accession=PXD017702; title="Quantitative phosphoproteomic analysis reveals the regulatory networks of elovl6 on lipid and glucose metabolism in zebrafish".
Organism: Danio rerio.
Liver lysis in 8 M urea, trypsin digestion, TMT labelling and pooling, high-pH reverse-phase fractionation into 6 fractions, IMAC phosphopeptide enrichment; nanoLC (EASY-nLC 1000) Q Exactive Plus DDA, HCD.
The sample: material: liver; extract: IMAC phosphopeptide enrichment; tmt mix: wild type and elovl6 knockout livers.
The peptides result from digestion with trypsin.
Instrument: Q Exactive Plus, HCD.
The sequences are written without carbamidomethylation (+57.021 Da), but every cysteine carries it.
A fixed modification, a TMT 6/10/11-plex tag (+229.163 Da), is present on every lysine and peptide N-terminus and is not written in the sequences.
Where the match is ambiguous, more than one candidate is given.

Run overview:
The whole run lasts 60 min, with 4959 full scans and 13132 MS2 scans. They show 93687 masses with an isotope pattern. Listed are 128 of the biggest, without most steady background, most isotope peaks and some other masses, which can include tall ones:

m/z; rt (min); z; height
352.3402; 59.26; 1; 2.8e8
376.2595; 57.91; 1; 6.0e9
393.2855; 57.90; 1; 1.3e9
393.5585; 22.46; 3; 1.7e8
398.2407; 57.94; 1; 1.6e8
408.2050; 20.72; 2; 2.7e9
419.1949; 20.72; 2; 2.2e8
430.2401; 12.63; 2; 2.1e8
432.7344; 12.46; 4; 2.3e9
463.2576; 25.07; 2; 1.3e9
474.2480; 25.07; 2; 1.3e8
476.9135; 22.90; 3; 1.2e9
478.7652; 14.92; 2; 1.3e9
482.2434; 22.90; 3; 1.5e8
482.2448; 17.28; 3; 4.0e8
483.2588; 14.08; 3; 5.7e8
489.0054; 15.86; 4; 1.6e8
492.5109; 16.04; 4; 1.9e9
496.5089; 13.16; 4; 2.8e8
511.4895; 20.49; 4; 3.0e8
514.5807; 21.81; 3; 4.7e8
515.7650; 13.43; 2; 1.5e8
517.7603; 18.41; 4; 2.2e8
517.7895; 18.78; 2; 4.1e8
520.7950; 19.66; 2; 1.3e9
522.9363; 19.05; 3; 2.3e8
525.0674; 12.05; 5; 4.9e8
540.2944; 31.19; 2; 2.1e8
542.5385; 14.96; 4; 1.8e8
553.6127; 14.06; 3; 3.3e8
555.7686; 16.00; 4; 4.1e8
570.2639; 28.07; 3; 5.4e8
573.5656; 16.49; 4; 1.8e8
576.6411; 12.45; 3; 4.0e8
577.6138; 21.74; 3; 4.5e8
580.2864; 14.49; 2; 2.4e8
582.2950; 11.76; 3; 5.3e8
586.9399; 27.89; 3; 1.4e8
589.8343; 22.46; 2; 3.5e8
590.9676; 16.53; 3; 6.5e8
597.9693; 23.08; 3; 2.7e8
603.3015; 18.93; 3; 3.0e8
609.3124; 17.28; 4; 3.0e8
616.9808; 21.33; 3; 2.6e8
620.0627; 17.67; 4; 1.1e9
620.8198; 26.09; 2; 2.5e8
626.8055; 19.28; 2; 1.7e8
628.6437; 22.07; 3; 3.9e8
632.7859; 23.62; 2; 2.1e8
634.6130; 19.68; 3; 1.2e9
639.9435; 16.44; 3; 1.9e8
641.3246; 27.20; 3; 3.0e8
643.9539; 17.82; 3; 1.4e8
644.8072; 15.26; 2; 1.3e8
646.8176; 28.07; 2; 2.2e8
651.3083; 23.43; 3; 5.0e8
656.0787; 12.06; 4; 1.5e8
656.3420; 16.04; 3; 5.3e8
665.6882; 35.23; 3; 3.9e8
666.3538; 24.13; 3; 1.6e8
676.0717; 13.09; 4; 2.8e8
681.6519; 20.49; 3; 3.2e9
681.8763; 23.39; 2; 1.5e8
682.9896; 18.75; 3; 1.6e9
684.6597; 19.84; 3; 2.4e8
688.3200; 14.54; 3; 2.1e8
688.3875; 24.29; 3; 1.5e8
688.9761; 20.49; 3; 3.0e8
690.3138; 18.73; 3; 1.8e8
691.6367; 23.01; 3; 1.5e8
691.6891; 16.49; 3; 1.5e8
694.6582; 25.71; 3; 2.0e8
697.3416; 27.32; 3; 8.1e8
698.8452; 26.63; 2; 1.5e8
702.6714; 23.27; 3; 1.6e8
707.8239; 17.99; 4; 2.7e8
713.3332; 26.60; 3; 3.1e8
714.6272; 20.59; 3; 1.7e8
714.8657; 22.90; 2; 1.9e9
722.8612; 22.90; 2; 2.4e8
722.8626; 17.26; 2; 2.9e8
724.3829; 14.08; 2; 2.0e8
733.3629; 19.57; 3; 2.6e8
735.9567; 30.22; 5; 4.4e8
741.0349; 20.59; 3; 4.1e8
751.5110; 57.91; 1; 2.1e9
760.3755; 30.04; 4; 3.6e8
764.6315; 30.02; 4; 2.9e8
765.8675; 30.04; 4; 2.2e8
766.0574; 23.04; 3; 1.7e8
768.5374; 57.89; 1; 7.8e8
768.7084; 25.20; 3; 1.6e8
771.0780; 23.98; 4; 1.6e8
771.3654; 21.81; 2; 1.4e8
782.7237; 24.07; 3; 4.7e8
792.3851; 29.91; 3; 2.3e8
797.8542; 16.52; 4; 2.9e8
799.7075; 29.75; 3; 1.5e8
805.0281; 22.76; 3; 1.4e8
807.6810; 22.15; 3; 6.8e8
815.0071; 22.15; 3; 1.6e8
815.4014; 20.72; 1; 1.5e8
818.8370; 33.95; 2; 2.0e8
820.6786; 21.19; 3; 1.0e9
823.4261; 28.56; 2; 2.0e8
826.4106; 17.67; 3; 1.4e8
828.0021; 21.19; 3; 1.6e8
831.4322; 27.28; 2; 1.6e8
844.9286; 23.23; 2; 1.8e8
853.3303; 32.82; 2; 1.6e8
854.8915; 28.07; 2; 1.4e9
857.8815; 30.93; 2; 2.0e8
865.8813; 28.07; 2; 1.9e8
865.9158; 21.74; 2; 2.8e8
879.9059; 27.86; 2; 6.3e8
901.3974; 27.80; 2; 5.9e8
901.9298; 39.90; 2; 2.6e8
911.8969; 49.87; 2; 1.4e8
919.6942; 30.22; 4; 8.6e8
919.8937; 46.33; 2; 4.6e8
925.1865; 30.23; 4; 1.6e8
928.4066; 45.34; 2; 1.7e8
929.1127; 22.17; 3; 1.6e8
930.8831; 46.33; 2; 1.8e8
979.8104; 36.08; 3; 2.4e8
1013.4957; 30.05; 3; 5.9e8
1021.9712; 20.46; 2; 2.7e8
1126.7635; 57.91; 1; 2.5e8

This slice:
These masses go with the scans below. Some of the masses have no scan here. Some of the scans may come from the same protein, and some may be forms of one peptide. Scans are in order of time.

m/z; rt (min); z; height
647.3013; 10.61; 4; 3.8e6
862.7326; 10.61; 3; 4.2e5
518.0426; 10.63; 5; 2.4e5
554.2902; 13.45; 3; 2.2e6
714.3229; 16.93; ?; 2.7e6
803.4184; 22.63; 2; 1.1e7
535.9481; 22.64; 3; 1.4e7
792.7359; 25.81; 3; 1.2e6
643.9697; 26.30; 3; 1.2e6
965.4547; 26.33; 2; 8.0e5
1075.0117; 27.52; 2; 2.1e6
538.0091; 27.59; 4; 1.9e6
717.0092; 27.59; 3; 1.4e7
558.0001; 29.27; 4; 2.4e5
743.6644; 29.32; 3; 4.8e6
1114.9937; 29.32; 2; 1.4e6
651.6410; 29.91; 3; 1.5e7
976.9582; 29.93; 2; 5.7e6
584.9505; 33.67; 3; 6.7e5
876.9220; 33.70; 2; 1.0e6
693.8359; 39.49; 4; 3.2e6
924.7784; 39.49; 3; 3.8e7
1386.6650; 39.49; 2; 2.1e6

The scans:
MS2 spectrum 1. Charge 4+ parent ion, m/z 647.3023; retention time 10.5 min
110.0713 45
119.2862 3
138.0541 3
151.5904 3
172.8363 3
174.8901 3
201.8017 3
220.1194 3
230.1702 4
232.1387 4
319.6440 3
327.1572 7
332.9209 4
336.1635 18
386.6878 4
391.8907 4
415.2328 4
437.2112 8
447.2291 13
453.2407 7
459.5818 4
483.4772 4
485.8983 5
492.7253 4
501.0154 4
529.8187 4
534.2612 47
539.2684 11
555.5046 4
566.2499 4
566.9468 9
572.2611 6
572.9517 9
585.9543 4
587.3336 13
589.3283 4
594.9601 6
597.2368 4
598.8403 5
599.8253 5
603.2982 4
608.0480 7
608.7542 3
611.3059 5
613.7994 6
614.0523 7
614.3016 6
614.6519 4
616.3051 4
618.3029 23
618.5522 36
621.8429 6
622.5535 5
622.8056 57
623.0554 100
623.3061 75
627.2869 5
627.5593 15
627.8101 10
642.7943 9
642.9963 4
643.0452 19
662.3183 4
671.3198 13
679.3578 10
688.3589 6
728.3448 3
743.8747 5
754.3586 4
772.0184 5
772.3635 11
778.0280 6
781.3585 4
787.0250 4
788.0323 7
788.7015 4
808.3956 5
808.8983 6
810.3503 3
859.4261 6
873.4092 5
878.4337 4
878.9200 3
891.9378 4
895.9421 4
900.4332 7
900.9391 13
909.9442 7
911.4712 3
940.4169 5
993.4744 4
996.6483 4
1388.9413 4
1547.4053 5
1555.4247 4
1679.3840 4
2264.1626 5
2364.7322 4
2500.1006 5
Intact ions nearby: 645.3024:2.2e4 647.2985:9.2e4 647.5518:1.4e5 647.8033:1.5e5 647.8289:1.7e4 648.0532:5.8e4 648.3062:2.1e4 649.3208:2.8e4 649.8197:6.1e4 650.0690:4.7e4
Labelled peaks: 232.14 is y2 | 447.23 is y4 | 534.26 is y5 | 671.32 is y6 | 336.16 is y6++ | 772.36 is y7 | 386.69 is y7++ | 873.41 is y8 | 437.21 is y8++ | 566.25 is y10++ | 529.82 is b5++ | 587.33 is b6++ | 391.89 is b6+++ | 728.34 is b8++ | 485.90 is b8+++ | 327.16 is y6-H2O++ | 754.36 is y7-H2O | 492.73 is y9-H2O++ | 621.84 is b7-H3PO4++ | 662.32 is b7-NH3++ | 679.36 is b8-H3PO4++ | 743.87 is b9-H3PO4++ | 808.40 is b10-H3PO4++ | 622.81 is prec-H3PO4++++ | 642.79 is prec-H2O++++ | 643.05 is prec-NH3++++ | 110.07 is immonium H | 230.17 is tag ion | 623.06 is prec-H3PO4++++ iso1 | 623.31 is prec-H3PO4++++ iso2 | 808.90 is b10-H3PO4++ iso1
Ranking:
1. GRKEEDS(+79.97)DEETTHSSQGR, almost certain, 99%
Protein: E3 UFM1-protein ligase 1 (ufl1, Q6PGY6)

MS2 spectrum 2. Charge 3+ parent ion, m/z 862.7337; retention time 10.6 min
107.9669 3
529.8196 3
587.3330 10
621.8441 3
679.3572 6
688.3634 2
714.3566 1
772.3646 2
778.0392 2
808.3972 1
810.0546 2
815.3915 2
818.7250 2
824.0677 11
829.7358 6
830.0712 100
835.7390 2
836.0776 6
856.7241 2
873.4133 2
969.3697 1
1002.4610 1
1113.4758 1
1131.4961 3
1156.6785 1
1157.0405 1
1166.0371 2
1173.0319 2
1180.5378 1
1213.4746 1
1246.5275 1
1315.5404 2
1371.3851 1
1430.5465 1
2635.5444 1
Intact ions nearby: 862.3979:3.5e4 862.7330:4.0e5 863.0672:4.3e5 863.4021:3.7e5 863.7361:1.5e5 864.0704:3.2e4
The same neutral mass as scan 1, at another charge and at about the same time. The peaks in common include scan 1's b5++, b6++, y7 and y8.
Labelled peaks: 772.36 is y7 | 873.41 is y8 | 1002.46 is y9 | 1131.50 is y10 | 1246.53 is y11 | 529.82 is b5++ | 587.33 is b6++ | 1113.48 is y10-H2O | 1315.54 is y12-H3PO4 | 621.84 is b7-H3PO4++ | 679.36 is b8-H3PO4++ | 808.40 is b10-H3PO4++ | 830.07 is prec-H3PO4+++ | 856.72 is prec-H2O+++
Ranking:
1. GRKEEDS(+79.97)DEETTHSSQGR, highly likely, 90%
Protein: E3 UFM1-protein ligase 1 (ufl1, Q6PGY6)

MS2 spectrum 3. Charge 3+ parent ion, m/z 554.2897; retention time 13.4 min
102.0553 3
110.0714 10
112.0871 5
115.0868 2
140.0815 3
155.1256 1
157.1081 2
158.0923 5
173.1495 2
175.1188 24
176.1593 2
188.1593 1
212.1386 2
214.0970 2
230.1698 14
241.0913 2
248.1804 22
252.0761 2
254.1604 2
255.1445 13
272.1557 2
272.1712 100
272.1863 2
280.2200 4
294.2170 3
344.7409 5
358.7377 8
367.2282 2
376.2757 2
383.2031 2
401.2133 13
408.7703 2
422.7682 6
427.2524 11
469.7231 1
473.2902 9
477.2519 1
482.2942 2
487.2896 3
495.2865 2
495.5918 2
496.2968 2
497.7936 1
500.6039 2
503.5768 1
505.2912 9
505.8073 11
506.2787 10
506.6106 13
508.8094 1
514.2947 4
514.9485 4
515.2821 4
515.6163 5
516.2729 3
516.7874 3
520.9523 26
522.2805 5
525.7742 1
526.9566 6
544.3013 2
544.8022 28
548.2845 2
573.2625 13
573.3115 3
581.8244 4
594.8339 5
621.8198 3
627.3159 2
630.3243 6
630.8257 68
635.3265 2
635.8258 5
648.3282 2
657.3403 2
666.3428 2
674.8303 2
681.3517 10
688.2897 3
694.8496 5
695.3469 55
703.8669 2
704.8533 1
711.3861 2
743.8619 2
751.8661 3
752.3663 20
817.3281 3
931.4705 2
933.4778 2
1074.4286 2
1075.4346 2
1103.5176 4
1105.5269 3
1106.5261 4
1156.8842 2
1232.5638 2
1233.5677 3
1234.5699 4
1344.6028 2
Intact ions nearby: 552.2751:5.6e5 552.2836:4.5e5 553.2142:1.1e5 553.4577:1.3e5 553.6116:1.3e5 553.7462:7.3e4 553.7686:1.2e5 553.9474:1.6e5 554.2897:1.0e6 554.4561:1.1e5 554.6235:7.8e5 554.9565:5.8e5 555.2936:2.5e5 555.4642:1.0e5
Labelled peaks: 175.12 is y1 | 272.17 is y2 | 401.21 is y3 | 573.26 is y5 | 688.29 is y6 | 817.33 is y7 | 1074.43 is y9 | 294.22 is b1++ | 358.74 is b2++ | 422.77 is b3++ | 487.29 is b4++ | 544.80 is b5++ | 573.31 is b6++ | 630.83 is b7++ | 695.35 is b8++ | 157.11 is y1-H2O | 158.09 is y1-NH3 | 254.16 is y2-H2O | 255.14 is y2-NH3 | 383.20 is y3-H2O | 621.82 is b7-H2O++ | 548.28 is prec-H2O+++ | 102.06 is immonium E | 112.09 is immonium R-NH3 | 230.17 is tag ion | 1075.43 is y9 iso1
Ranking:
1. KEQEDGDEPR, almost certain, 99%
Protein: Reticulophagy regulator 2 isoform X1 (retreg2, A0A8M2B745)

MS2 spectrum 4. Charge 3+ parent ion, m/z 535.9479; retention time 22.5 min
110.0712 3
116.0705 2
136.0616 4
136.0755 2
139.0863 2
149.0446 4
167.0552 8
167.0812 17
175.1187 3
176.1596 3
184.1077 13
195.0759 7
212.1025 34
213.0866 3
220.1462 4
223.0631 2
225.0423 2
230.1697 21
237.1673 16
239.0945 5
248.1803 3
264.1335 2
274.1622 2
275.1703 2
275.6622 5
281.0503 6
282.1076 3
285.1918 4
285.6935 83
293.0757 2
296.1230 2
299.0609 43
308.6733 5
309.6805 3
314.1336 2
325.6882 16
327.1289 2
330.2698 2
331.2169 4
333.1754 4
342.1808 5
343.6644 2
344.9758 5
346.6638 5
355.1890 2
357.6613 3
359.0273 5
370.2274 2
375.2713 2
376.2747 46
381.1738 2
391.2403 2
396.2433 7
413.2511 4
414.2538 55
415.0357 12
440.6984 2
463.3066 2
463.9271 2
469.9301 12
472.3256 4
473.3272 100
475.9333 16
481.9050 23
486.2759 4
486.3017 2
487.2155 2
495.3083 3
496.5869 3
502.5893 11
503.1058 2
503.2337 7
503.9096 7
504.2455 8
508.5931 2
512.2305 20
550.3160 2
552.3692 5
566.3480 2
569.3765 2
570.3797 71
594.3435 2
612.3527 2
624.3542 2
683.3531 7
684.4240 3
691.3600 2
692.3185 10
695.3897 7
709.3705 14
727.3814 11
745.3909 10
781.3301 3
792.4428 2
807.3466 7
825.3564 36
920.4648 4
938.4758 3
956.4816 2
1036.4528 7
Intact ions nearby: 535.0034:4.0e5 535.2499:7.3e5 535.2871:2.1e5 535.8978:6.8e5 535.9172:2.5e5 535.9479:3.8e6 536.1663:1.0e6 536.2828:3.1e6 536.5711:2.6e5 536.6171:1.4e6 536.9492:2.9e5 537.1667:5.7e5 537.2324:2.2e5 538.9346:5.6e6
Labelled peaks: 376.27 is y1 | 473.33 is y2 | 237.17 is y2++ | 570.38 is y3 | 285.69 is y3++ | 684.42 is y4 | 391.24 is y5++ | 331.22 is b1 | 512.23 is b2 | 825.36 is b5 | 1036.45 is b7 | 552.37 is y3-H2O | 414.25 is b2-H3PO4 | 612.35 is b4-H3PO4 | 692.32 is b4-H2O | 727.38 is b5-H3PO4 | 807.35 is b5-H2O | 938.48 is b7-H3PO4 | 184.11 is int(PN-CO) | 212.10 is int(PN) | 213.09 is int(DP) | 296.12 is int(PTD-H2O) | 314.13 is int(PTD) | 327.13 is int(DPN) | 230.17 is tag ion
Ranking:
1. TT(+79.97)PTDPNPPK, almost certain, 98%
Protein: Intersectin-1 (itsn1, A0A8M2BIP7)

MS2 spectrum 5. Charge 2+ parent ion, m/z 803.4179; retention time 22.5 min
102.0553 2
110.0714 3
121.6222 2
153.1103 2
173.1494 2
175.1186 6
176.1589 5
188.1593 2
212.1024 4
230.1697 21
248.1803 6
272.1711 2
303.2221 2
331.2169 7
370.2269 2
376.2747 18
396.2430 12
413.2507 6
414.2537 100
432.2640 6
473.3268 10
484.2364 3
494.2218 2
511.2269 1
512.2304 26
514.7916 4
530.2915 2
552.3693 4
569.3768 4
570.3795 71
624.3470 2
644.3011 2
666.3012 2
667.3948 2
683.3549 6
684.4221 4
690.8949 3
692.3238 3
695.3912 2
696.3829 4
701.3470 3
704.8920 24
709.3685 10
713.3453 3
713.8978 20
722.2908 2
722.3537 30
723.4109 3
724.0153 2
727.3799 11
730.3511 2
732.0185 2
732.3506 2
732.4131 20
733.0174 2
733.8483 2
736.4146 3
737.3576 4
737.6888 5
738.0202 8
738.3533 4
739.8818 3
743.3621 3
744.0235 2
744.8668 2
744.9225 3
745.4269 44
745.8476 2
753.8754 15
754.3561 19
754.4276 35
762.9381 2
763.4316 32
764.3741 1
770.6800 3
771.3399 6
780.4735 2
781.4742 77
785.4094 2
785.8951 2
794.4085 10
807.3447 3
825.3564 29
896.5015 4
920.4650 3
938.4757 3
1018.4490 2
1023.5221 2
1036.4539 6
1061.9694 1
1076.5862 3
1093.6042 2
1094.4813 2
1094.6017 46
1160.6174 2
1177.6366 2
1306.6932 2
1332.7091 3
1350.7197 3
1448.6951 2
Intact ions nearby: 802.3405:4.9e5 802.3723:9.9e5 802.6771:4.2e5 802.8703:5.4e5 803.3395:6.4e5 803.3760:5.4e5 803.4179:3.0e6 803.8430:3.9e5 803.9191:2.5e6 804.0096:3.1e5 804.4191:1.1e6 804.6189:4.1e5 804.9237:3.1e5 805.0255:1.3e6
The same neutral mass as scan 4, at another charge and at about the same time. Shared peaks include that scan's b1, b2, b5, b7, y1, y2, y3 and y4.
Labelled peaks: 376.27 is y1 | 473.33 is y2 | 570.38 is y3 | 684.42 is y4 | 781.47 is y5 | 896.50 is y6 | 1094.60 is y8 | 331.22 is b1 | 512.23 is b2 | 825.36 is b5 | 1036.45 is b7 | 552.37 is y3-H2O | 667.39 is y4-NH3 | 1076.59 is y8-H2O | 1177.64 is y9-H3PO4 | 414.25 is b2-H3PO4 | 494.22 is b2-H2O | 692.32 is b4-H2O | 727.38 is b5-H3PO4 | 807.34 is b5-H2O | 938.48 is b7-H3PO4 | 1018.45 is b7-H2O | 303.22 is a1 | 484.24 is a2 | 754.43 is prec-H3PO4++ | 794.41 is prec-H2O++ | 212.10 is int(PN) | 230.17 is tag ion
Ranking:
1. TT(+79.97)PTDPNPPK, almost certain, 99%
Protein: Intersectin-1 (itsn1, A0A8M2BIP7)

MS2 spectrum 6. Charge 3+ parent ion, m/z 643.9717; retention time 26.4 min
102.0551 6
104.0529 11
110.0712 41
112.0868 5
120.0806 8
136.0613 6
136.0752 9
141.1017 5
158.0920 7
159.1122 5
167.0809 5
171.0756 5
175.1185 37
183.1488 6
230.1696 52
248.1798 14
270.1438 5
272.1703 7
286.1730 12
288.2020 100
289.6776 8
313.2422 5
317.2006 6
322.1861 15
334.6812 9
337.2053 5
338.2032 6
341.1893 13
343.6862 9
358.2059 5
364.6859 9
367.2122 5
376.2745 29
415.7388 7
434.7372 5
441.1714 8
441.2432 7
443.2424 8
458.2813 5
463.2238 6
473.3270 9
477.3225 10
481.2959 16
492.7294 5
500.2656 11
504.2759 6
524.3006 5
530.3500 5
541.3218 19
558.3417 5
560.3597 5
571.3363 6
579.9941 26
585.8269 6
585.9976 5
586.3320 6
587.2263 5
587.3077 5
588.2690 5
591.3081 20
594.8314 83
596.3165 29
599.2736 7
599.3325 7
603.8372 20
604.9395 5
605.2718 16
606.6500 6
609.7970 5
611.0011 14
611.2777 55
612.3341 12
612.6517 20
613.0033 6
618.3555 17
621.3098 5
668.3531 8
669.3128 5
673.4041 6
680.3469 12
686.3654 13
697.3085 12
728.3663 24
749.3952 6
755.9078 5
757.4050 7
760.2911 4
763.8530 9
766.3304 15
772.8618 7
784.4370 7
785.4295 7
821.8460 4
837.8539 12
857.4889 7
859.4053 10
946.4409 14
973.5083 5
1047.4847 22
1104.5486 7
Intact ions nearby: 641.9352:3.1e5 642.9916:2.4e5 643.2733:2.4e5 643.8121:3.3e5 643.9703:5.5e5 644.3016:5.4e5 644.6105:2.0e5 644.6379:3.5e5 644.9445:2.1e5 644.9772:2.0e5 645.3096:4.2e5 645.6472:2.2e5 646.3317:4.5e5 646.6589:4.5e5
Labelled peaks: 175.12 is y1 | 288.20 is y2 | 504.28 is y4 | 591.31 is y5 | 728.37 is y6 | 364.69 is y6++ | 859.41 is y7 | 946.44 is y8 | 1047.48 is y9 | 317.20 is b1 | 697.31 is b5 | 821.85 is b14++ | 158.09 is y1-NH3 | 443.24 is b3-H3PO4 | 500.27 is b4-H3PO4 | 599.33 is b5-H3PO4 | 686.37 is b6-H3PO4 | 766.33 is b6-H2O | 785.43 is b7-H3PO4 | 973.51 is b9-H3PO4 | 1104.55 is b10-H3PO4 | 621.31 is b11-H3PO4++ | 772.86 is b14-H3PO4++ | 669.31 is a5 | 286.17 is int(VSV) | 441.17 is int(HSTD) | 104.05 is immonium M | 110.07 is immonium H | 112.09 is immonium R-NH3 | 230.17 is tag ion
Ranking:
1. SGS(+79.97)GVSVTSMHSTDLR, highly likely, 90%
2. S(+79.97)GSGVSVTSMHSTDLR, less likely, 5%
Localization is not certain.
Protein: Intersectin-1 (itsn1, A0A8M2BIP7)

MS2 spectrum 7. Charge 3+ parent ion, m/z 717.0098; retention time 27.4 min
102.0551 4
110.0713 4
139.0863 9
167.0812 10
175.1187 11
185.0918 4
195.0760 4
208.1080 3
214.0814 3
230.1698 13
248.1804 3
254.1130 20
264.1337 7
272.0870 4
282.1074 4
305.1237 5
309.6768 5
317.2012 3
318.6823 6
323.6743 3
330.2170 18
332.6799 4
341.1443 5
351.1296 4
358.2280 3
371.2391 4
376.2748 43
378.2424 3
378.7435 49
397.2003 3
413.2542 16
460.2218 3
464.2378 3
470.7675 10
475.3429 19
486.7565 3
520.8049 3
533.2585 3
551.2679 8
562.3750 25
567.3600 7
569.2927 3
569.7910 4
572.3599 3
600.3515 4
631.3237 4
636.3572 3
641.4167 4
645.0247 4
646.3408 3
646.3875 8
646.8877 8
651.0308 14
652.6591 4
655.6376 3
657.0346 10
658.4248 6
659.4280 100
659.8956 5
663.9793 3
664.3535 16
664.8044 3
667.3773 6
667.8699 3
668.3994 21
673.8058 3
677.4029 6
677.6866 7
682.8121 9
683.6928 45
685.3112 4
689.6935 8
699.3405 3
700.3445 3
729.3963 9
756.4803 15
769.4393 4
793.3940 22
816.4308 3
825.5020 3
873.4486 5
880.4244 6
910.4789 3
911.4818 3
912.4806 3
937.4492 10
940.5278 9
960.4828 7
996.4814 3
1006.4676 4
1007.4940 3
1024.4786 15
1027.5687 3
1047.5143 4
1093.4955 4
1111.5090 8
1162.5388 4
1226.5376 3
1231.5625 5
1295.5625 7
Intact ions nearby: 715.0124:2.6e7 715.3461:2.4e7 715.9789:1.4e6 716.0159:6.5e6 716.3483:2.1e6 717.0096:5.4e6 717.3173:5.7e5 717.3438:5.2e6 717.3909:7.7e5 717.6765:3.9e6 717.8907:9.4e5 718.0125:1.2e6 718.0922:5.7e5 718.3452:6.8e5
Labelled peaks: 376.27 is y1 | 475.34 is y2 | 562.38 is y3 | 659.43 is y4 | 330.22 is y4++ | 756.48 is y5 | 378.74 is y5++ | 317.20 is b1 | 464.24 is b2 | 551.27 is b3 | 664.35 is b4 | 793.39 is b5 | 880.42 is b6 | 937.45 is b7 | 1024.48 is b8 | 1111.51 is b9 | 1226.54 is b10 | 641.42 is y4-H2O | 825.50 is y6-H3PO4 | 413.25 is y6-H3PO4++ | 940.53 is y7-H3PO4 | 470.77 is y7-H3PO4++ | 1027.57 is y8-H3PO4 | 533.26 is b3-H2O | 600.35 is b4-CH4SO | 646.34 is b4-H2O | 729.40 is b5-CH4SO | 816.43 is b6-CH4SO | 873.45 is b7-CH4SO | 960.48 is b8-CH4SO | 1006.47 is b8-H2O | 1047.51 is b9-CH4SO | 1093.50 is b9-H2O | 1162.54 is b10-CH4SO | 1295.56 is b11-H3PO4 | 636.36 is a4 | 996.48 is a8 | 167.08 is int(PS-H2O) | 185.09 is int(PS) | 102.06 is immonium E | 230.17 is tag ion
Ranking:
1. SM(+15.99)SIESGSSDS(+79.97)PPSVK, almost certain, 99%
Protein: Intersectin-1 (itsn1, A0A8M2BIP7)

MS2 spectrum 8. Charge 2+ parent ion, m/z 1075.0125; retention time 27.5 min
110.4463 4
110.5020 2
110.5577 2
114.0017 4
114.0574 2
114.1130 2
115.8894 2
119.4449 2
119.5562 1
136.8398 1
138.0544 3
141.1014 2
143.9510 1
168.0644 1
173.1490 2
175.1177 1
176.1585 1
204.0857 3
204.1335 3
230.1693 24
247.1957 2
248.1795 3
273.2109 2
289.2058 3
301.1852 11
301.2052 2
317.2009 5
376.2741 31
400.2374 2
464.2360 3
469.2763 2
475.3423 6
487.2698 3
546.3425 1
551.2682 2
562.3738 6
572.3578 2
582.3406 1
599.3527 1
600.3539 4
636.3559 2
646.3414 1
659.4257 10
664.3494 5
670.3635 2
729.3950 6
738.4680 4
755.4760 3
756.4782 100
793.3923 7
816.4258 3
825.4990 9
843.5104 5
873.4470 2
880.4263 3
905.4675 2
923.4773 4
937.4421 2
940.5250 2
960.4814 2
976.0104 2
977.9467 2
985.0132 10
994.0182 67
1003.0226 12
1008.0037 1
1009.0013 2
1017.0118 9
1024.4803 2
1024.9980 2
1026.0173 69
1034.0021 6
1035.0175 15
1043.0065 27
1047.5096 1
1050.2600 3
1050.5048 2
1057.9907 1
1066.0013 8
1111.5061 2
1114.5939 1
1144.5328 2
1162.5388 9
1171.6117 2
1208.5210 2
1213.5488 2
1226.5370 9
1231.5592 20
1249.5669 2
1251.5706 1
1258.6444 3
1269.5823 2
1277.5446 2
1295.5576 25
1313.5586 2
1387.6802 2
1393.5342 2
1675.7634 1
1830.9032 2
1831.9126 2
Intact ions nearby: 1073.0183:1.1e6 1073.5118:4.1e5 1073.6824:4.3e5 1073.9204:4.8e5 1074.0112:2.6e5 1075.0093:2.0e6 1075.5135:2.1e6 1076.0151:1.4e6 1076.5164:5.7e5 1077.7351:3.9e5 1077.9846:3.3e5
The same neutral mass as scan 7, in a different charge state and at about the same time. Shared peaks include scan 7's b8, b9, b10, y1, y2, y3, y4 and y5.
Labelled peaks: 376.27 is y1 | 475.34 is y2 | 562.37 is y3 | 659.43 is y4 | 756.48 is y5 | 923.48 is y6 | 1269.58 is y10 | 317.20 is b1 | 464.24 is b2 | 551.27 is b3 | 664.35 is b4 | 793.39 is b5 | 880.43 is b6 | 937.44 is b7 | 1024.48 is b8 | 1111.51 is b9 | 1226.54 is b10 | 1393.53 is b11 | 738.47 is y5-H2O | 825.50 is y6-H3PO4 | 905.47 is y6-H2O | 940.53 is y7-H3PO4 | 1114.59 is y9-H3PO4 | 1171.61 is y10-H3PO4 | 1251.57 is y10-H2O | 1258.64 is y11-H3PO4 | 1387.68 is y12-H3PO4 | 400.24 is b2-CH4SO | 487.27 is b3-CH4SO | 600.35 is b4-CH4SO | 646.34 is b4-H2O | 729.40 is b5-CH4SO | 816.43 is b6-CH4SO | 873.45 is b7-CH4SO | 960.48 is b8-CH4SO | 1047.51 is b9-CH4SO | 1162.54 is b10-CH4SO | 1208.52 is b10-H2O | 1295.56 is b11-H3PO4 | 1675.76 is b15-H3PO4 | 289.21 is a1 | 636.36 is a4 | 1026.02 is prec-H3PO4++ | 1043.01 is prec-CH4SO++ | 1066.00 is prec-H2O++ | 230.17 is tag ion
Ranking:
1. SM(+15.99)SIESGSSDS(+79.97)PPSVK, almost certain, 99%
Protein: Intersectin-1 (itsn1, A0A8M2BIP7)

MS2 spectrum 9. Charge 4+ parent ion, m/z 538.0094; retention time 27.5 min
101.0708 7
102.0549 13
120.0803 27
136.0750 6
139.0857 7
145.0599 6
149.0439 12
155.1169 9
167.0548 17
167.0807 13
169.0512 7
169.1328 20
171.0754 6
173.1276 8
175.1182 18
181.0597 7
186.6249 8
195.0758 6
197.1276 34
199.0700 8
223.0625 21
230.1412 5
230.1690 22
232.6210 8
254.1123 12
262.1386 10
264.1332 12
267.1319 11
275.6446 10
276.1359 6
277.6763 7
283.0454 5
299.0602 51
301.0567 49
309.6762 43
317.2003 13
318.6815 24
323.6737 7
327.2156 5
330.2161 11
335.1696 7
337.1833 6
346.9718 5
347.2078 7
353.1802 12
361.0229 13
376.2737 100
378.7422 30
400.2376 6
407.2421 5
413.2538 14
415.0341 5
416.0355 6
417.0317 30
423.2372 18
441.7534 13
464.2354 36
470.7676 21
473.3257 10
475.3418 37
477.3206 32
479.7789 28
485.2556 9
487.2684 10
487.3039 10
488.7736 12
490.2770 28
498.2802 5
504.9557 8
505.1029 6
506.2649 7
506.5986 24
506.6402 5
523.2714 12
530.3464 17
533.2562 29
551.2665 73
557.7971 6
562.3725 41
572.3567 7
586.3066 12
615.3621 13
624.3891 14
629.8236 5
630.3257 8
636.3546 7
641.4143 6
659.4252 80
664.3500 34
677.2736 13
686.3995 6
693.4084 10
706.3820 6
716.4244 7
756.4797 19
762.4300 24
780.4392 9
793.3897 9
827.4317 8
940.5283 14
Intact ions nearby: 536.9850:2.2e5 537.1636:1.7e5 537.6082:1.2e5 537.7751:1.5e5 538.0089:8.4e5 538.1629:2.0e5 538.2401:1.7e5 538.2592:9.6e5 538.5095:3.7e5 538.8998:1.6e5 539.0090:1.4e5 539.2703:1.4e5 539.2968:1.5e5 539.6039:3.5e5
Same neutral mass as scan 7, at another charge and at about the same time. The peaks in common include scan 7's b5, y1, y2, y3, y4, y4++, y5 and y5++.
Labelled peaks: 376.27 is y1 | 475.34 is y2 | 562.37 is y3 | 659.43 is y4 | 330.22 is y4++ | 756.48 is y5 | 378.74 is y5++ | 317.20 is b1 | 464.24 is b2 | 551.27 is b3 | 664.35 is b4 | 793.39 is b5 | 641.41 is y4-H2O | 413.25 is y6-H3PO4++ | 940.53 is y7-H3PO4 | 470.77 is y7-H3PO4++ | 557.80 is y9-H3PO4++ | 586.31 is y10-H3PO4++ | 629.82 is y11-H3PO4++ | 400.24 is b2-CH4SO | 487.27 is b3-CH4SO | 533.26 is b3-H2O | 523.27 is a3 | 636.35 is a4 | 102.05 is immonium E | 230.17 is tag ion | 630.33 is y11-H3PO4++ iso1
Ranking:
1. SM(+15.99)SIESGSSDS(+79.97)PPSVK, highly likely, 95%
Protein: Intersectin-1 (itsn1, A0A8M2BIP7)

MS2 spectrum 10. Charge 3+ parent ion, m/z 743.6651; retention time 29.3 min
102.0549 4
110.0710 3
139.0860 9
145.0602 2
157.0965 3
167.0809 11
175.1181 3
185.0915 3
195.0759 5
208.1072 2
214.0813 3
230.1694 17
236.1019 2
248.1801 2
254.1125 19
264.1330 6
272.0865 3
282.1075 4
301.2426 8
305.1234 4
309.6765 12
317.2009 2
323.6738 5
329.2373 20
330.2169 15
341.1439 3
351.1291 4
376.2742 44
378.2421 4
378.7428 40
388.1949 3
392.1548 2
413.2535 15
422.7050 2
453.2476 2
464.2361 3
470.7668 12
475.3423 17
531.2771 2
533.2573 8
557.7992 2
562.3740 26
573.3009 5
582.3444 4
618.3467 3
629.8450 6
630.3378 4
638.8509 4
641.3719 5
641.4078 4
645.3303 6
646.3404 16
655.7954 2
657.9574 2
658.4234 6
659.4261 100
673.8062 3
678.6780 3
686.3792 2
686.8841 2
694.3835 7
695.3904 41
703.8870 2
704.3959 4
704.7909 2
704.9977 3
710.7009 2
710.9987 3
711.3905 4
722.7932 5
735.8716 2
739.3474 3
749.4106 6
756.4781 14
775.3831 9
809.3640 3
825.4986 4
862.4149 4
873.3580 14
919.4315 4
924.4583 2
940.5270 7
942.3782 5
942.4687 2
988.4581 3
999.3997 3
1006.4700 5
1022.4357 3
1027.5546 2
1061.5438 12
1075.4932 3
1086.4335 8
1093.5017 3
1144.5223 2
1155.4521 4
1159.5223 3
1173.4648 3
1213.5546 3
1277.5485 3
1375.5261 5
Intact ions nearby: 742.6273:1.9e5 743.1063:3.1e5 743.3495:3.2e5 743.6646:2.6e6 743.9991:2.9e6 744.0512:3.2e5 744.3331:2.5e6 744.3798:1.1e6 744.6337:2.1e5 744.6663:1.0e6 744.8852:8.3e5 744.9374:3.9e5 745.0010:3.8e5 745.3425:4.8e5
Compared with scan 8, the neutral mass is about 79.96 Da heavier. The peaks in common include scan 8's b1, b2, y1, y2, y3, y4 and y5. Moved by the same mass: scan 8's b5 to 873.36.
Labelled peaks: 376.27 is y1 | 475.34 is y2 | 562.37 is y3 | 659.43 is y4 | 330.22 is y4++ | 756.48 is y5 | 378.74 is y5++ | 317.20 is b1 | 464.24 is b2 | 873.36 is b5 | 825.50 is y6-H3PO4 | 413.25 is y6-H3PO4++ | 940.53 is y7-H3PO4 | 470.77 is y7-H3PO4++ | 1027.55 is y8-H3PO4 | 557.80 is y9-H3PO4++ | 533.26 is b3-H3PO4 | 646.34 is b4-H3PO4 | 775.38 is b5-H3PO4 | 809.36 is b5-CH4SO | 862.41 is b6-H3PO4 | 942.38 is b6-H2O | 919.43 is b7-H3PO4 | 999.40 is b7-H2O | 1006.47 is b8-H3PO4 | 1086.43 is b8-H2O | 1093.50 is b9-H3PO4 | 1173.46 is b9-H2O | 1375.53 is b11-H3PO4 | 711.00 is prec-H3PO4+++ | 145.06 is int(SG) | 157.10 is int(PS-CO) | 167.08 is int(PS-H2O) | 185.09 is int(PS) | 102.05 is immonium E | 230.17 is tag ion
Ranking:
1. SM(+15.99)S(+79.97)IESGSSDS(+79.97)PPSVK, almost certain, 98%
Protein: Intersectin-1 (itsn1, A0A8M2BIP7)

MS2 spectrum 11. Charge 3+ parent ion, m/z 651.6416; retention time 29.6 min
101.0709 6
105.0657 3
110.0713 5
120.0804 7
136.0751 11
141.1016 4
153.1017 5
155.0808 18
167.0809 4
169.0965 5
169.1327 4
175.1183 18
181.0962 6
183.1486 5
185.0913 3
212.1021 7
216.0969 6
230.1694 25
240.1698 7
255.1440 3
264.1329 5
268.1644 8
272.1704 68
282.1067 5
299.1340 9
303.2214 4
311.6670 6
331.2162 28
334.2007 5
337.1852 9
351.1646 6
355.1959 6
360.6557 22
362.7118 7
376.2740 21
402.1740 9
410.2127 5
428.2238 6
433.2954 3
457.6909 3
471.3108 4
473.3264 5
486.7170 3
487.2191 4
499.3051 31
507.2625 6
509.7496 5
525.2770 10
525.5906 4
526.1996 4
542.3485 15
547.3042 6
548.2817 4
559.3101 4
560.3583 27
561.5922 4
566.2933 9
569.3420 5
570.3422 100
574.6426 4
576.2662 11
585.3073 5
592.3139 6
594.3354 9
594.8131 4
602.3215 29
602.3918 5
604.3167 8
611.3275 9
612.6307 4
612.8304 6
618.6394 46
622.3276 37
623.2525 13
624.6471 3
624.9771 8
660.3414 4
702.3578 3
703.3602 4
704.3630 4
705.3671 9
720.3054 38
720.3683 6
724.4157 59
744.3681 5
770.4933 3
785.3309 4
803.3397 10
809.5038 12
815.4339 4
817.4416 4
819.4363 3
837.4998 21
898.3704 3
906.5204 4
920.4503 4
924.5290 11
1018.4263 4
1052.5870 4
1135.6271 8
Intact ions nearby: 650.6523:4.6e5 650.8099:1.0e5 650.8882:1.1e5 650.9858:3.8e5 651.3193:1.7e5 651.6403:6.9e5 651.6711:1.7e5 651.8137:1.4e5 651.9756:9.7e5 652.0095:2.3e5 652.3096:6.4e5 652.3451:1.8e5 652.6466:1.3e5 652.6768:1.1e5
Labelled peaks: 175.12 is y1 | 272.17 is y2 | 526.20 is y4 | 623.25 is y5 | 720.31 is y6 | 360.66 is y6++ | 331.22 is b1 | 499.31 is b3 | 570.34 is b4 | 724.42 is b6 | 837.50 is b7 | 924.53 is b8 | 1052.59 is b9 | 255.14 is y2-NH3 | 428.22 is y4-H3PO4 | 525.28 is y5-H3PO4 | 622.33 is y6-H3PO4 | 311.67 is y6-H3PO4++ | 803.34 is y7-H3PO4 | 402.17 is y7-H3PO4++ | 1018.43 is y9-H3PO4 | 906.52 is b8-H2O | 1135.63 is b10-H3PO4 | 303.22 is a1 | 471.31 is a3 | 542.35 is a4 | 809.50 is a7 | 141.10 is int(PA-CO) | 155.08 is int(PG) | 167.08 is int(PS-H2O) | 169.10 is int(PA) | 185.09 is int(PS) | 216.10 is int(SQ) | 268.16 is int(PGL) | 337.19 is int(PAAP) | 355.20 is int(PGLS) | 101.07 is immonium Q | 230.17 is tag ion
Ranking:
1. TPAAPGLSQT(+79.97)PPSS(+79.97)PR, highly likely, 90%
2. TPAAPGLSQT(+79.97)PPS(+79.97)SPR, less likely, 5%
Localization is not certain.
Protein: a variant or close relative of AP2-associated protein kinase 1 isoform X1 (aak1b, A0AC58GNB5)

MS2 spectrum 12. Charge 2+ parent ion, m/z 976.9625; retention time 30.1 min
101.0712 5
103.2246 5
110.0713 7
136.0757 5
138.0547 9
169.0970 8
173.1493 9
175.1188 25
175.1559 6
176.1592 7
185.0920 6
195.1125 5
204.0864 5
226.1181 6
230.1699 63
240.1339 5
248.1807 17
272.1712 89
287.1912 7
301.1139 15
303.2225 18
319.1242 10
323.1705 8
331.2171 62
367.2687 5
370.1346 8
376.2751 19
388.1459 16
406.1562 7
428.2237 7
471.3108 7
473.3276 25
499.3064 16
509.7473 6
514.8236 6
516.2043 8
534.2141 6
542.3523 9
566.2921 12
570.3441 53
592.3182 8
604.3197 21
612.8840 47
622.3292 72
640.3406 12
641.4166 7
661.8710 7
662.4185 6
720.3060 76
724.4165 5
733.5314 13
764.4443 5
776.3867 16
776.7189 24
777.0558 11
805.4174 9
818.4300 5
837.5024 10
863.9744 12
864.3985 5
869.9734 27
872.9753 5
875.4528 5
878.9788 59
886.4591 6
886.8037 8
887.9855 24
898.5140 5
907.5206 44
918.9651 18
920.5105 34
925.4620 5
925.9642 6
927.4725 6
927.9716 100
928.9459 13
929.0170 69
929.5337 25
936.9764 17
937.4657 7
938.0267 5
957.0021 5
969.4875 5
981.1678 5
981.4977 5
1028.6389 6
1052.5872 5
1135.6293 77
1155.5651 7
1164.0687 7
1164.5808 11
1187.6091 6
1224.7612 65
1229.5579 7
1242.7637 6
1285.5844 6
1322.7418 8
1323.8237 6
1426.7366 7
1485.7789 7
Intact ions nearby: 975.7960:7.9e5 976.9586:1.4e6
Same neutral mass as scan 11, in a different charge state. The peaks in common include scan 11's b3, b4, b6, b7, b9, y1, y2 and y6.
Labelled peaks: 175.12 is y1 | 272.17 is y2 | 720.31 is y6 | 331.22 is b1 | 499.31 is b3 | 570.34 is b4 | 724.42 is b6 | 837.50 is b7 | 1052.59 is b9 | 428.22 is y4-H3PO4 | 622.33 is y6-H3PO4 | 1285.58 is y12-H3PO4 | 1135.63 is b10-H3PO4 | 303.22 is a1 | 471.31 is a3 | 542.35 is a4 | 927.97 is prec-H3PO4++ | 226.12 is int(APG) | 240.13 is int(PAA) | 101.07 is immonium Q | 230.17 is tag ion
Ranking:
1. TPAAPGLSQT(+79.97)PPSS(+79.97)PR, more likely than not, 75%
2. TPAAPGLSQT(+79.97)PPS(+79.97)SPR, less likely, 10%
3. TPAAPGLS(+79.97)QTPPSS(+79.97)PR, less likely, 10%
Localization is not certain.
Protein: a variant or close relative of AP2-associated protein kinase 1 isoform X1 (aak1b, A0AC58GNB5)

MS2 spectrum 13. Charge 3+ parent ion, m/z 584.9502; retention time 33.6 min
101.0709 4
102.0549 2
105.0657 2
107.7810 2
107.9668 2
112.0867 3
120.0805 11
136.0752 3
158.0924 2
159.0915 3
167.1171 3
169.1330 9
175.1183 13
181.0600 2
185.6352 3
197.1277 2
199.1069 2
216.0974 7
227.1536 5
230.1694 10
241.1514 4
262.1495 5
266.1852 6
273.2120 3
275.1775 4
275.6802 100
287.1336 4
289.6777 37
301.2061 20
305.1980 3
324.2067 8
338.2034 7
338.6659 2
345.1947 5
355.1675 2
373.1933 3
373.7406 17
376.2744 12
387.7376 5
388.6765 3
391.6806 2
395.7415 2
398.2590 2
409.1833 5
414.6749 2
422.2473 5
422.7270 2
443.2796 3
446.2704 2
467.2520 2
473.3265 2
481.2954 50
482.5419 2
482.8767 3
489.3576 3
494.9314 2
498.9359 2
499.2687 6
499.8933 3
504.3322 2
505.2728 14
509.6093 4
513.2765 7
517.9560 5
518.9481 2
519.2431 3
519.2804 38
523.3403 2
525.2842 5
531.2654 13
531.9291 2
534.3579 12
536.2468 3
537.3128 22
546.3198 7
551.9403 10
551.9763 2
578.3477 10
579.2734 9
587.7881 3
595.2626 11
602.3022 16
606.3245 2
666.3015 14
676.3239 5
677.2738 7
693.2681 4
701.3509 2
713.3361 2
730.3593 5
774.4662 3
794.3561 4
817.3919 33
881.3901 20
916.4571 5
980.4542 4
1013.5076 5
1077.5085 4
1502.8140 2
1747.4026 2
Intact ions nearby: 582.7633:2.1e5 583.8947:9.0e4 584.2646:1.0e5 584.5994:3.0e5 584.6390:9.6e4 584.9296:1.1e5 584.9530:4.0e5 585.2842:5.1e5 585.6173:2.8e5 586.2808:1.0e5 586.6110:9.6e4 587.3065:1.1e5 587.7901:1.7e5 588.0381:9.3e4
Labelled peaks: 175.12 is y1 | 262.15 is y2 | 409.18 is y3 | 595.26 is y4 | 666.30 is y5 | 794.36 is y6 | 881.39 is y7 | 980.45 is y8 | 1077.51 is y9 | 587.79 is y10++ | 301.21 is b1 | 398.26 is b2 | 579.27 is b3 | 676.32 is b4 | 158.09 is y1-NH3 | 531.27 is y4-CH4SO | 602.30 is y5-CH4SO | 730.36 is y6-CH4SO | 388.68 is y6-H2O++ | 817.39 is y7-CH4SO | 916.46 is y8-CH4SO | 1013.51 is y9-CH4SO | 481.30 is b3-H3PO4 | 578.35 is b4-H3PO4 | 774.47 is b6-H3PO4 | 273.21 is a1 | 287.13 is int(SQA) | 101.07 is immonium Q | 112.09 is immonium R-NH3 | 159.09 is immonium W | 230.17 is tag ion
Ranking:
1. APT(+79.97)PPVSQAWM(+15.99)SR, almost certain, 99%
Protein: Intersectin-1 (itsn1, A0A8M2BIP7)

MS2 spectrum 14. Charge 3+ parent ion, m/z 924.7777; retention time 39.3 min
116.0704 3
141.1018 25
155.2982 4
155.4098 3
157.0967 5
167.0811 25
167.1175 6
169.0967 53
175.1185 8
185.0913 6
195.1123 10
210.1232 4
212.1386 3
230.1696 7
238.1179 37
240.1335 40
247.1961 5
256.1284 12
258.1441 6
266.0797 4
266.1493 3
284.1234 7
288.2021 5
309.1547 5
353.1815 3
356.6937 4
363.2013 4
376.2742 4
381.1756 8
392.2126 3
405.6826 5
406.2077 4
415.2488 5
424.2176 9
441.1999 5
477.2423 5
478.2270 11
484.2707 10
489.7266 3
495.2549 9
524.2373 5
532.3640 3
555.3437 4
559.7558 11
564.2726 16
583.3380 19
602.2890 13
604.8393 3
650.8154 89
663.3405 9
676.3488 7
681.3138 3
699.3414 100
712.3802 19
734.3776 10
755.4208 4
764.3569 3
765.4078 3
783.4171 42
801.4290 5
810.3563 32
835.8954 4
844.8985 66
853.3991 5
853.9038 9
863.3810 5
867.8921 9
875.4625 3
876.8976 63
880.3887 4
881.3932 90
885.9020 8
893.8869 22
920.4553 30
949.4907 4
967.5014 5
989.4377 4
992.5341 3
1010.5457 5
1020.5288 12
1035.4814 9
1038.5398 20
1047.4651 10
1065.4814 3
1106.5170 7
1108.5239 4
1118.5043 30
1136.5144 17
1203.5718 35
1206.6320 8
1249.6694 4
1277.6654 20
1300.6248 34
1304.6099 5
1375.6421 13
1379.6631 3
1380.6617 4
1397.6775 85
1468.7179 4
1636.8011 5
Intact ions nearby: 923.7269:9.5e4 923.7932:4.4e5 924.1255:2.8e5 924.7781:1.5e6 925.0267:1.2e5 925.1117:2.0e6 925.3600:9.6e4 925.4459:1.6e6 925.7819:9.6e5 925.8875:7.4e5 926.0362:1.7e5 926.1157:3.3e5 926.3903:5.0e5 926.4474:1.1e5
Labelled peaks: 175.12 is y1 | 477.24 is y4 | 564.27 is y5 | 663.34 is y6 | 734.38 is y7 | 920.46 is y8 | 1035.48 is y9 | 1106.52 is y10 | 1203.57 is y11 | 602.29 is y11++ | 1300.62 is y12 | 650.82 is y12++ | 1397.68 is y13 | 699.34 is y13++ | 1468.72 is y14 | 1636.80 is y16 | 415.25 is b2 | 681.31 is b4 | 810.36 is b5 | 881.39 is b6 | 1065.48 is b8 | 1136.51 is b9 | 1304.61 is b11 | 1375.64 is b12 | 1379.66 is y13-H2O | 1380.66 is y13-NH3 | 484.27 is b3-H3PO4 | 583.34 is b4-H3PO4 | 712.38 is b5-H3PO4 | 783.42 is b6-H3PO4 | 863.38 is b6-H2O | 967.50 is b8-H3PO4 | 1047.47 is b8-H2O | 1038.54 is b9-H3PO4 | 1118.50 is b9-H2O | 1206.63 is b11-H3PO4 | 1277.67 is b12-H3PO4 | 853.40 is a6 | 1108.52 is a9 | 141.10 is int(AP-CO) | 157.10 is int(PS-CO) | 167.08 is int(PS-H2O) | 167.12 is int(PP-CO) | 169.10 is int(AP) | 185.09 is int(PS) | 195.11 is int(PP) | 238.12 is int(APS-H2O) | 240.13 is int(APA) | 256.13 is int(APS) | 258.14 is int(AVS) | 266.15 is int(APP) | 284.12 is int(PAD) | 353.18 is int(PSAP) | 363.20 is int(APPP) | 381.18 is int(PPAD) | 424.22 is int(PSAPA) | 478.23 is int(PPPAD) | 495.25 is int(PSAPAA) | 230.17 is tag ion
Ranking:
1. GQS(+79.97)VEAPSAPAAPPPADWAVSQSSR, almost certain, 99%
Protein: Intersectin-1 (itsn1, A0A8M2BIP7)

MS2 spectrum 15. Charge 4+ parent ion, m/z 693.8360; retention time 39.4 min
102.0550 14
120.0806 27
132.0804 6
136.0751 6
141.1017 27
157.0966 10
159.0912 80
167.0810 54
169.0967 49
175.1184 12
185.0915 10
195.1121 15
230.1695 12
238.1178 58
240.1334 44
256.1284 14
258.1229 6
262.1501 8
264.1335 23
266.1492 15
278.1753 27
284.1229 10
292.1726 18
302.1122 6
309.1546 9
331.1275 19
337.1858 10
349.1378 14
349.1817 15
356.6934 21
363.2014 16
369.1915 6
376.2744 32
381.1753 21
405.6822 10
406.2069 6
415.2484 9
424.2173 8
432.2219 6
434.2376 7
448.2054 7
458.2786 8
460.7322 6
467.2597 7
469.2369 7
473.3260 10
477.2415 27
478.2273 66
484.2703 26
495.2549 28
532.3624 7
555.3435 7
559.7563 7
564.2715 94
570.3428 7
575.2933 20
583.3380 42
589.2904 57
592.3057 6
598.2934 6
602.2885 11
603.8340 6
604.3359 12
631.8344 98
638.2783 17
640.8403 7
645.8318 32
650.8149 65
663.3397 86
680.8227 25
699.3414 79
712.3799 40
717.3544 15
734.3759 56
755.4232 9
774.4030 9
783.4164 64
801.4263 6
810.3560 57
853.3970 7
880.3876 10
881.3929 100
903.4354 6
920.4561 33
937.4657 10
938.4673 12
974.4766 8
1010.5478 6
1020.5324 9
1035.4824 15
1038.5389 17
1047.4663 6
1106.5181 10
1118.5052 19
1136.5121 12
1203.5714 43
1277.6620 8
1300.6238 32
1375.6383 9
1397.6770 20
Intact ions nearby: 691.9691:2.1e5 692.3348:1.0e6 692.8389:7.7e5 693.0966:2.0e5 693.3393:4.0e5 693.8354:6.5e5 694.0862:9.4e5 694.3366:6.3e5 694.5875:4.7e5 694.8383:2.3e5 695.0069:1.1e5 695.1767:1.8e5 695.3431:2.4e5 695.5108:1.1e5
Same neutral mass as scan 14, in a different charge state and at about the same time. Recurring here: scan 14's y9, y10, y11, y11++, y12, y12++, y13 and y13++.
Labelled peaks: 175.12 is y1 | 262.15 is y2 | 349.18 is y3 | 477.24 is y4 | 564.27 is y5 | 663.34 is y6 | 734.38 is y7 | 920.46 is y8 | 460.73 is y8++ | 1035.48 is y9 | 1106.52 is y10 | 1203.57 is y11 | 602.29 is y11++ | 1300.62 is y12 | 650.81 is y12++ | 1397.68 is y13 | 699.34 is y13++ | 415.25 is b2 | 810.36 is b5 | 881.39 is b6 | 1136.51 is b9 | 1375.64 is b12 | 717.35 is y7-NH3 | 903.44 is y8-NH3 | 937.47 is y19-H2O++ | 484.27 is b3-H3PO4 | 583.34 is b4-H3PO4 | 712.38 is b5-H3PO4 | 783.42 is b6-H3PO4 | 1047.47 is b8-H2O | 1038.54 is b9-H3PO4 | 1118.51 is b9-H2O | 1277.66 is b12-H3PO4 | 853.40 is a6 | 141.10 is int(AP-CO) | 157.10 is int(PS-CO) | 167.08 is int(PS-H2O) | 169.10 is int(AP) | 185.09 is int(PS) | 195.11 is int(PP) | 238.12 is int(APS-H2O) | 240.13 is int(APA) | 256.13 is int(APS) | 258.12 is int(WA) | 266.15 is int(APP) | 284.12 is int(PAD) | 302.11 is int(DW) | 337.19 is int(PAAP) | 363.20 is int(APPP) | 381.18 is int(PPAD) | 424.22 is int(PSAPA) | 434.24 is int(PAAPP) | 478.23 is int(PPPAD) | 495.25 is int(PSAPAA) | 102.06 is immonium E | 159.09 is immonium W | 230.17 is tag ion
Ranking:
1. GQS(+79.97)VEAPSAPAAPPPADWAVSQSSR, almost certain, 99%
Protein: Intersectin-1 (itsn1, A0A8M2BIP7)

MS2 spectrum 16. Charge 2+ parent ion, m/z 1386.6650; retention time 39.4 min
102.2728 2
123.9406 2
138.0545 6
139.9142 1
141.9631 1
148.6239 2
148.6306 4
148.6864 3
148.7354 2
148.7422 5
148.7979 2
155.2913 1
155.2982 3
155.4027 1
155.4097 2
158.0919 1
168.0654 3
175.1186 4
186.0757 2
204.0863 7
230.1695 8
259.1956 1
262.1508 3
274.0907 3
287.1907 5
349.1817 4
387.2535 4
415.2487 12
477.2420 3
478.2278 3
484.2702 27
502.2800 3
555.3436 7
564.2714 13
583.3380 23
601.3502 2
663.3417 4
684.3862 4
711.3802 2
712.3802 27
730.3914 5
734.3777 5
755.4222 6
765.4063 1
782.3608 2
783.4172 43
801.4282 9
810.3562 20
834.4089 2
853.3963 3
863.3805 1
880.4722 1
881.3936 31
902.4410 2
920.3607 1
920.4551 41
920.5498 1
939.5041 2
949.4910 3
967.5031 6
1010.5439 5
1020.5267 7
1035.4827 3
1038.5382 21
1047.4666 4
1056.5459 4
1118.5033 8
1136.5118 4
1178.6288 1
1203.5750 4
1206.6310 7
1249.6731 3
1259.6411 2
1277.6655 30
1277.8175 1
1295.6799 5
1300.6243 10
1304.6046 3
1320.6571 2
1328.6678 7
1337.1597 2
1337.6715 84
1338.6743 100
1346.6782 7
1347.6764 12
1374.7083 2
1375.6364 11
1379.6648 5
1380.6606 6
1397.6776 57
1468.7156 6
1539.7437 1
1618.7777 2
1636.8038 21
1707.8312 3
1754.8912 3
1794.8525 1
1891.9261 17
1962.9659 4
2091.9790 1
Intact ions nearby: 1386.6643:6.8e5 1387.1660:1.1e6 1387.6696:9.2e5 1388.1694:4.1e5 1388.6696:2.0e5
Same neutral mass as scan 15, in a different charge state and at about the same time. Shared peaks include scan 15's y5, y6, y7, y8, y9, y11, y12 and y13.
Labelled peaks: 175.12 is y1 | 262.15 is y2 | 349.18 is y3 | 477.24 is y4 | 564.27 is y5 | 663.34 is y6 | 734.38 is y7 | 920.46 is y8 | 1035.48 is y9 | 1203.58 is y11 | 1300.62 is y12 | 1397.68 is y13 | 1468.72 is y14 | 1539.74 is y15 | 1636.80 is y16 | 1707.83 is y17 | 1891.93 is y19 | 1962.97 is y20 | 287.19 is b1 | 415.25 is b2 | 810.36 is b5 | 881.39 is b6 | 1136.51 is b9 | 1304.60 is b11 | 1375.64 is b12 | 158.09 is y1-NH3 | 902.44 is y8-H2O | 1379.66 is y13-H2O | 1380.66 is y13-NH3 | 484.27 is b3-H3PO4 | 583.34 is b4-H3PO4 | 712.38 is b5-H3PO4 | 783.42 is b6-H3PO4 | 863.38 is b6-H2O | 880.47 is b7-H3PO4 | 967.50 is b8-H3PO4 | 1047.47 is b8-H2O | 1038.54 is b9-H3PO4 | 1118.50 is b9-H2O | 1206.63 is b11-H3PO4 | 1277.67 is b12-H3PO4 | 1374.71 is b13-H3PO4 | 1754.89 is b17-H3PO4 | 259.20 is a1 | 387.25 is a2 | 782.36 is a5 | 853.40 is a6 | 1337.67 is prec-H3PO4++ | 478.23 is int(PPPAD) | 230.17 is tag ion
Ranking:
1. GQS(+79.97)VEAPSAPAAPPPADWAVSQSSR, almost certain, 99%
Protein: Intersectin-1 (itsn1, A0A8M2BIP7)

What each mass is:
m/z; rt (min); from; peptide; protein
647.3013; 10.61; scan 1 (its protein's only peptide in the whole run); GRKEEDS(+79.97)DEETTHSSQGR; ufl1 (rests on one peptide)
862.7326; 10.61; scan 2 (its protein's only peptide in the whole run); GRKEEDS(+79.97)DEETTHSSQGR; ufl1 (rests on one peptide)
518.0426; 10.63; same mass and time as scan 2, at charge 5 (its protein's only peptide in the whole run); GRKEEDS(+79.97)DEETTHSSQGR; ufl1 (rests on one peptide)
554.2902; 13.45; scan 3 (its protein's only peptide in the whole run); KEQEDGDEPR; retreg2 (rests on one peptide)
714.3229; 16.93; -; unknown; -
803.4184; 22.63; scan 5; TT(+79.97)PTDPNPPK; itsn1
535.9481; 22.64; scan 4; TT(+79.97)PTDPNPPK; itsn1
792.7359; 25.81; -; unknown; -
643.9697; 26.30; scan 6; SGS(+79.97)GVSVTSMHSTDLR (site uncertain); itsn1
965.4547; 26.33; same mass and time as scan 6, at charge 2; SGS(+79.97)GVSVTSMHSTDLR (site uncertain); itsn1
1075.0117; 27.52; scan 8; SM(+15.99)SIESGSSDS(+79.97)PPSVK; itsn1
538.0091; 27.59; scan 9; SM(+15.99)SIESGSSDS(+79.97)PPSVK; itsn1
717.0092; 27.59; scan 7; SM(+15.99)SIESGSSDS(+79.97)PPSVK; itsn1
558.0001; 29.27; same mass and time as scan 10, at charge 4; SM(+15.99)S(+79.97)IESGSSDS(+79.97)PPSVK; itsn1
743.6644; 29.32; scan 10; SM(+15.99)S(+79.97)IESGSSDS(+79.97)PPSVK; itsn1
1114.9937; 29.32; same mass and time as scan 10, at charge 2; SM(+15.99)S(+79.97)IESGSSDS(+79.97)PPSVK; itsn1
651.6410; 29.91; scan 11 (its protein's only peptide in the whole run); TPAAPGLSQT(+79.97)PPSS(+79.97)PR (site uncertain); a variant or close relative of aak1b (rests on one peptide)
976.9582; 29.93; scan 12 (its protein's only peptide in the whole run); TPAAPGLSQT(+79.97)PPSS(+79.97)PR (site uncertain); a variant or close relative of aak1b (rests on one peptide)
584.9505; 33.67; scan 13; APT(+79.97)PPVSQAWM(+15.99)SR; itsn1
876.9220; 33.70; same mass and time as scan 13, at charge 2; APT(+79.97)PPVSQAWM(+15.99)SR; itsn1
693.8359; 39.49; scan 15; GQS(+79.97)VEAPSAPAAPPPADWAVSQSSR; itsn1
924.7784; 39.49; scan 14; GQS(+79.97)VEAPSAPAAPPPADWAVSQSSR; itsn1
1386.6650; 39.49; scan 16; GQS(+79.97)VEAPSAPAAPPPADWAVSQSSR; itsn1

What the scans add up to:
- Scans 4, 5, 6, 7, 8, 9, 10, 13, 14, 15 and 16: 5 peptides of Intersectin-1 (itsn1, A0A8M2BIP7). These scans cover residues 199-223, 314-329, 664-676, 991-1006 and 1171-1180 of its 1751 residues.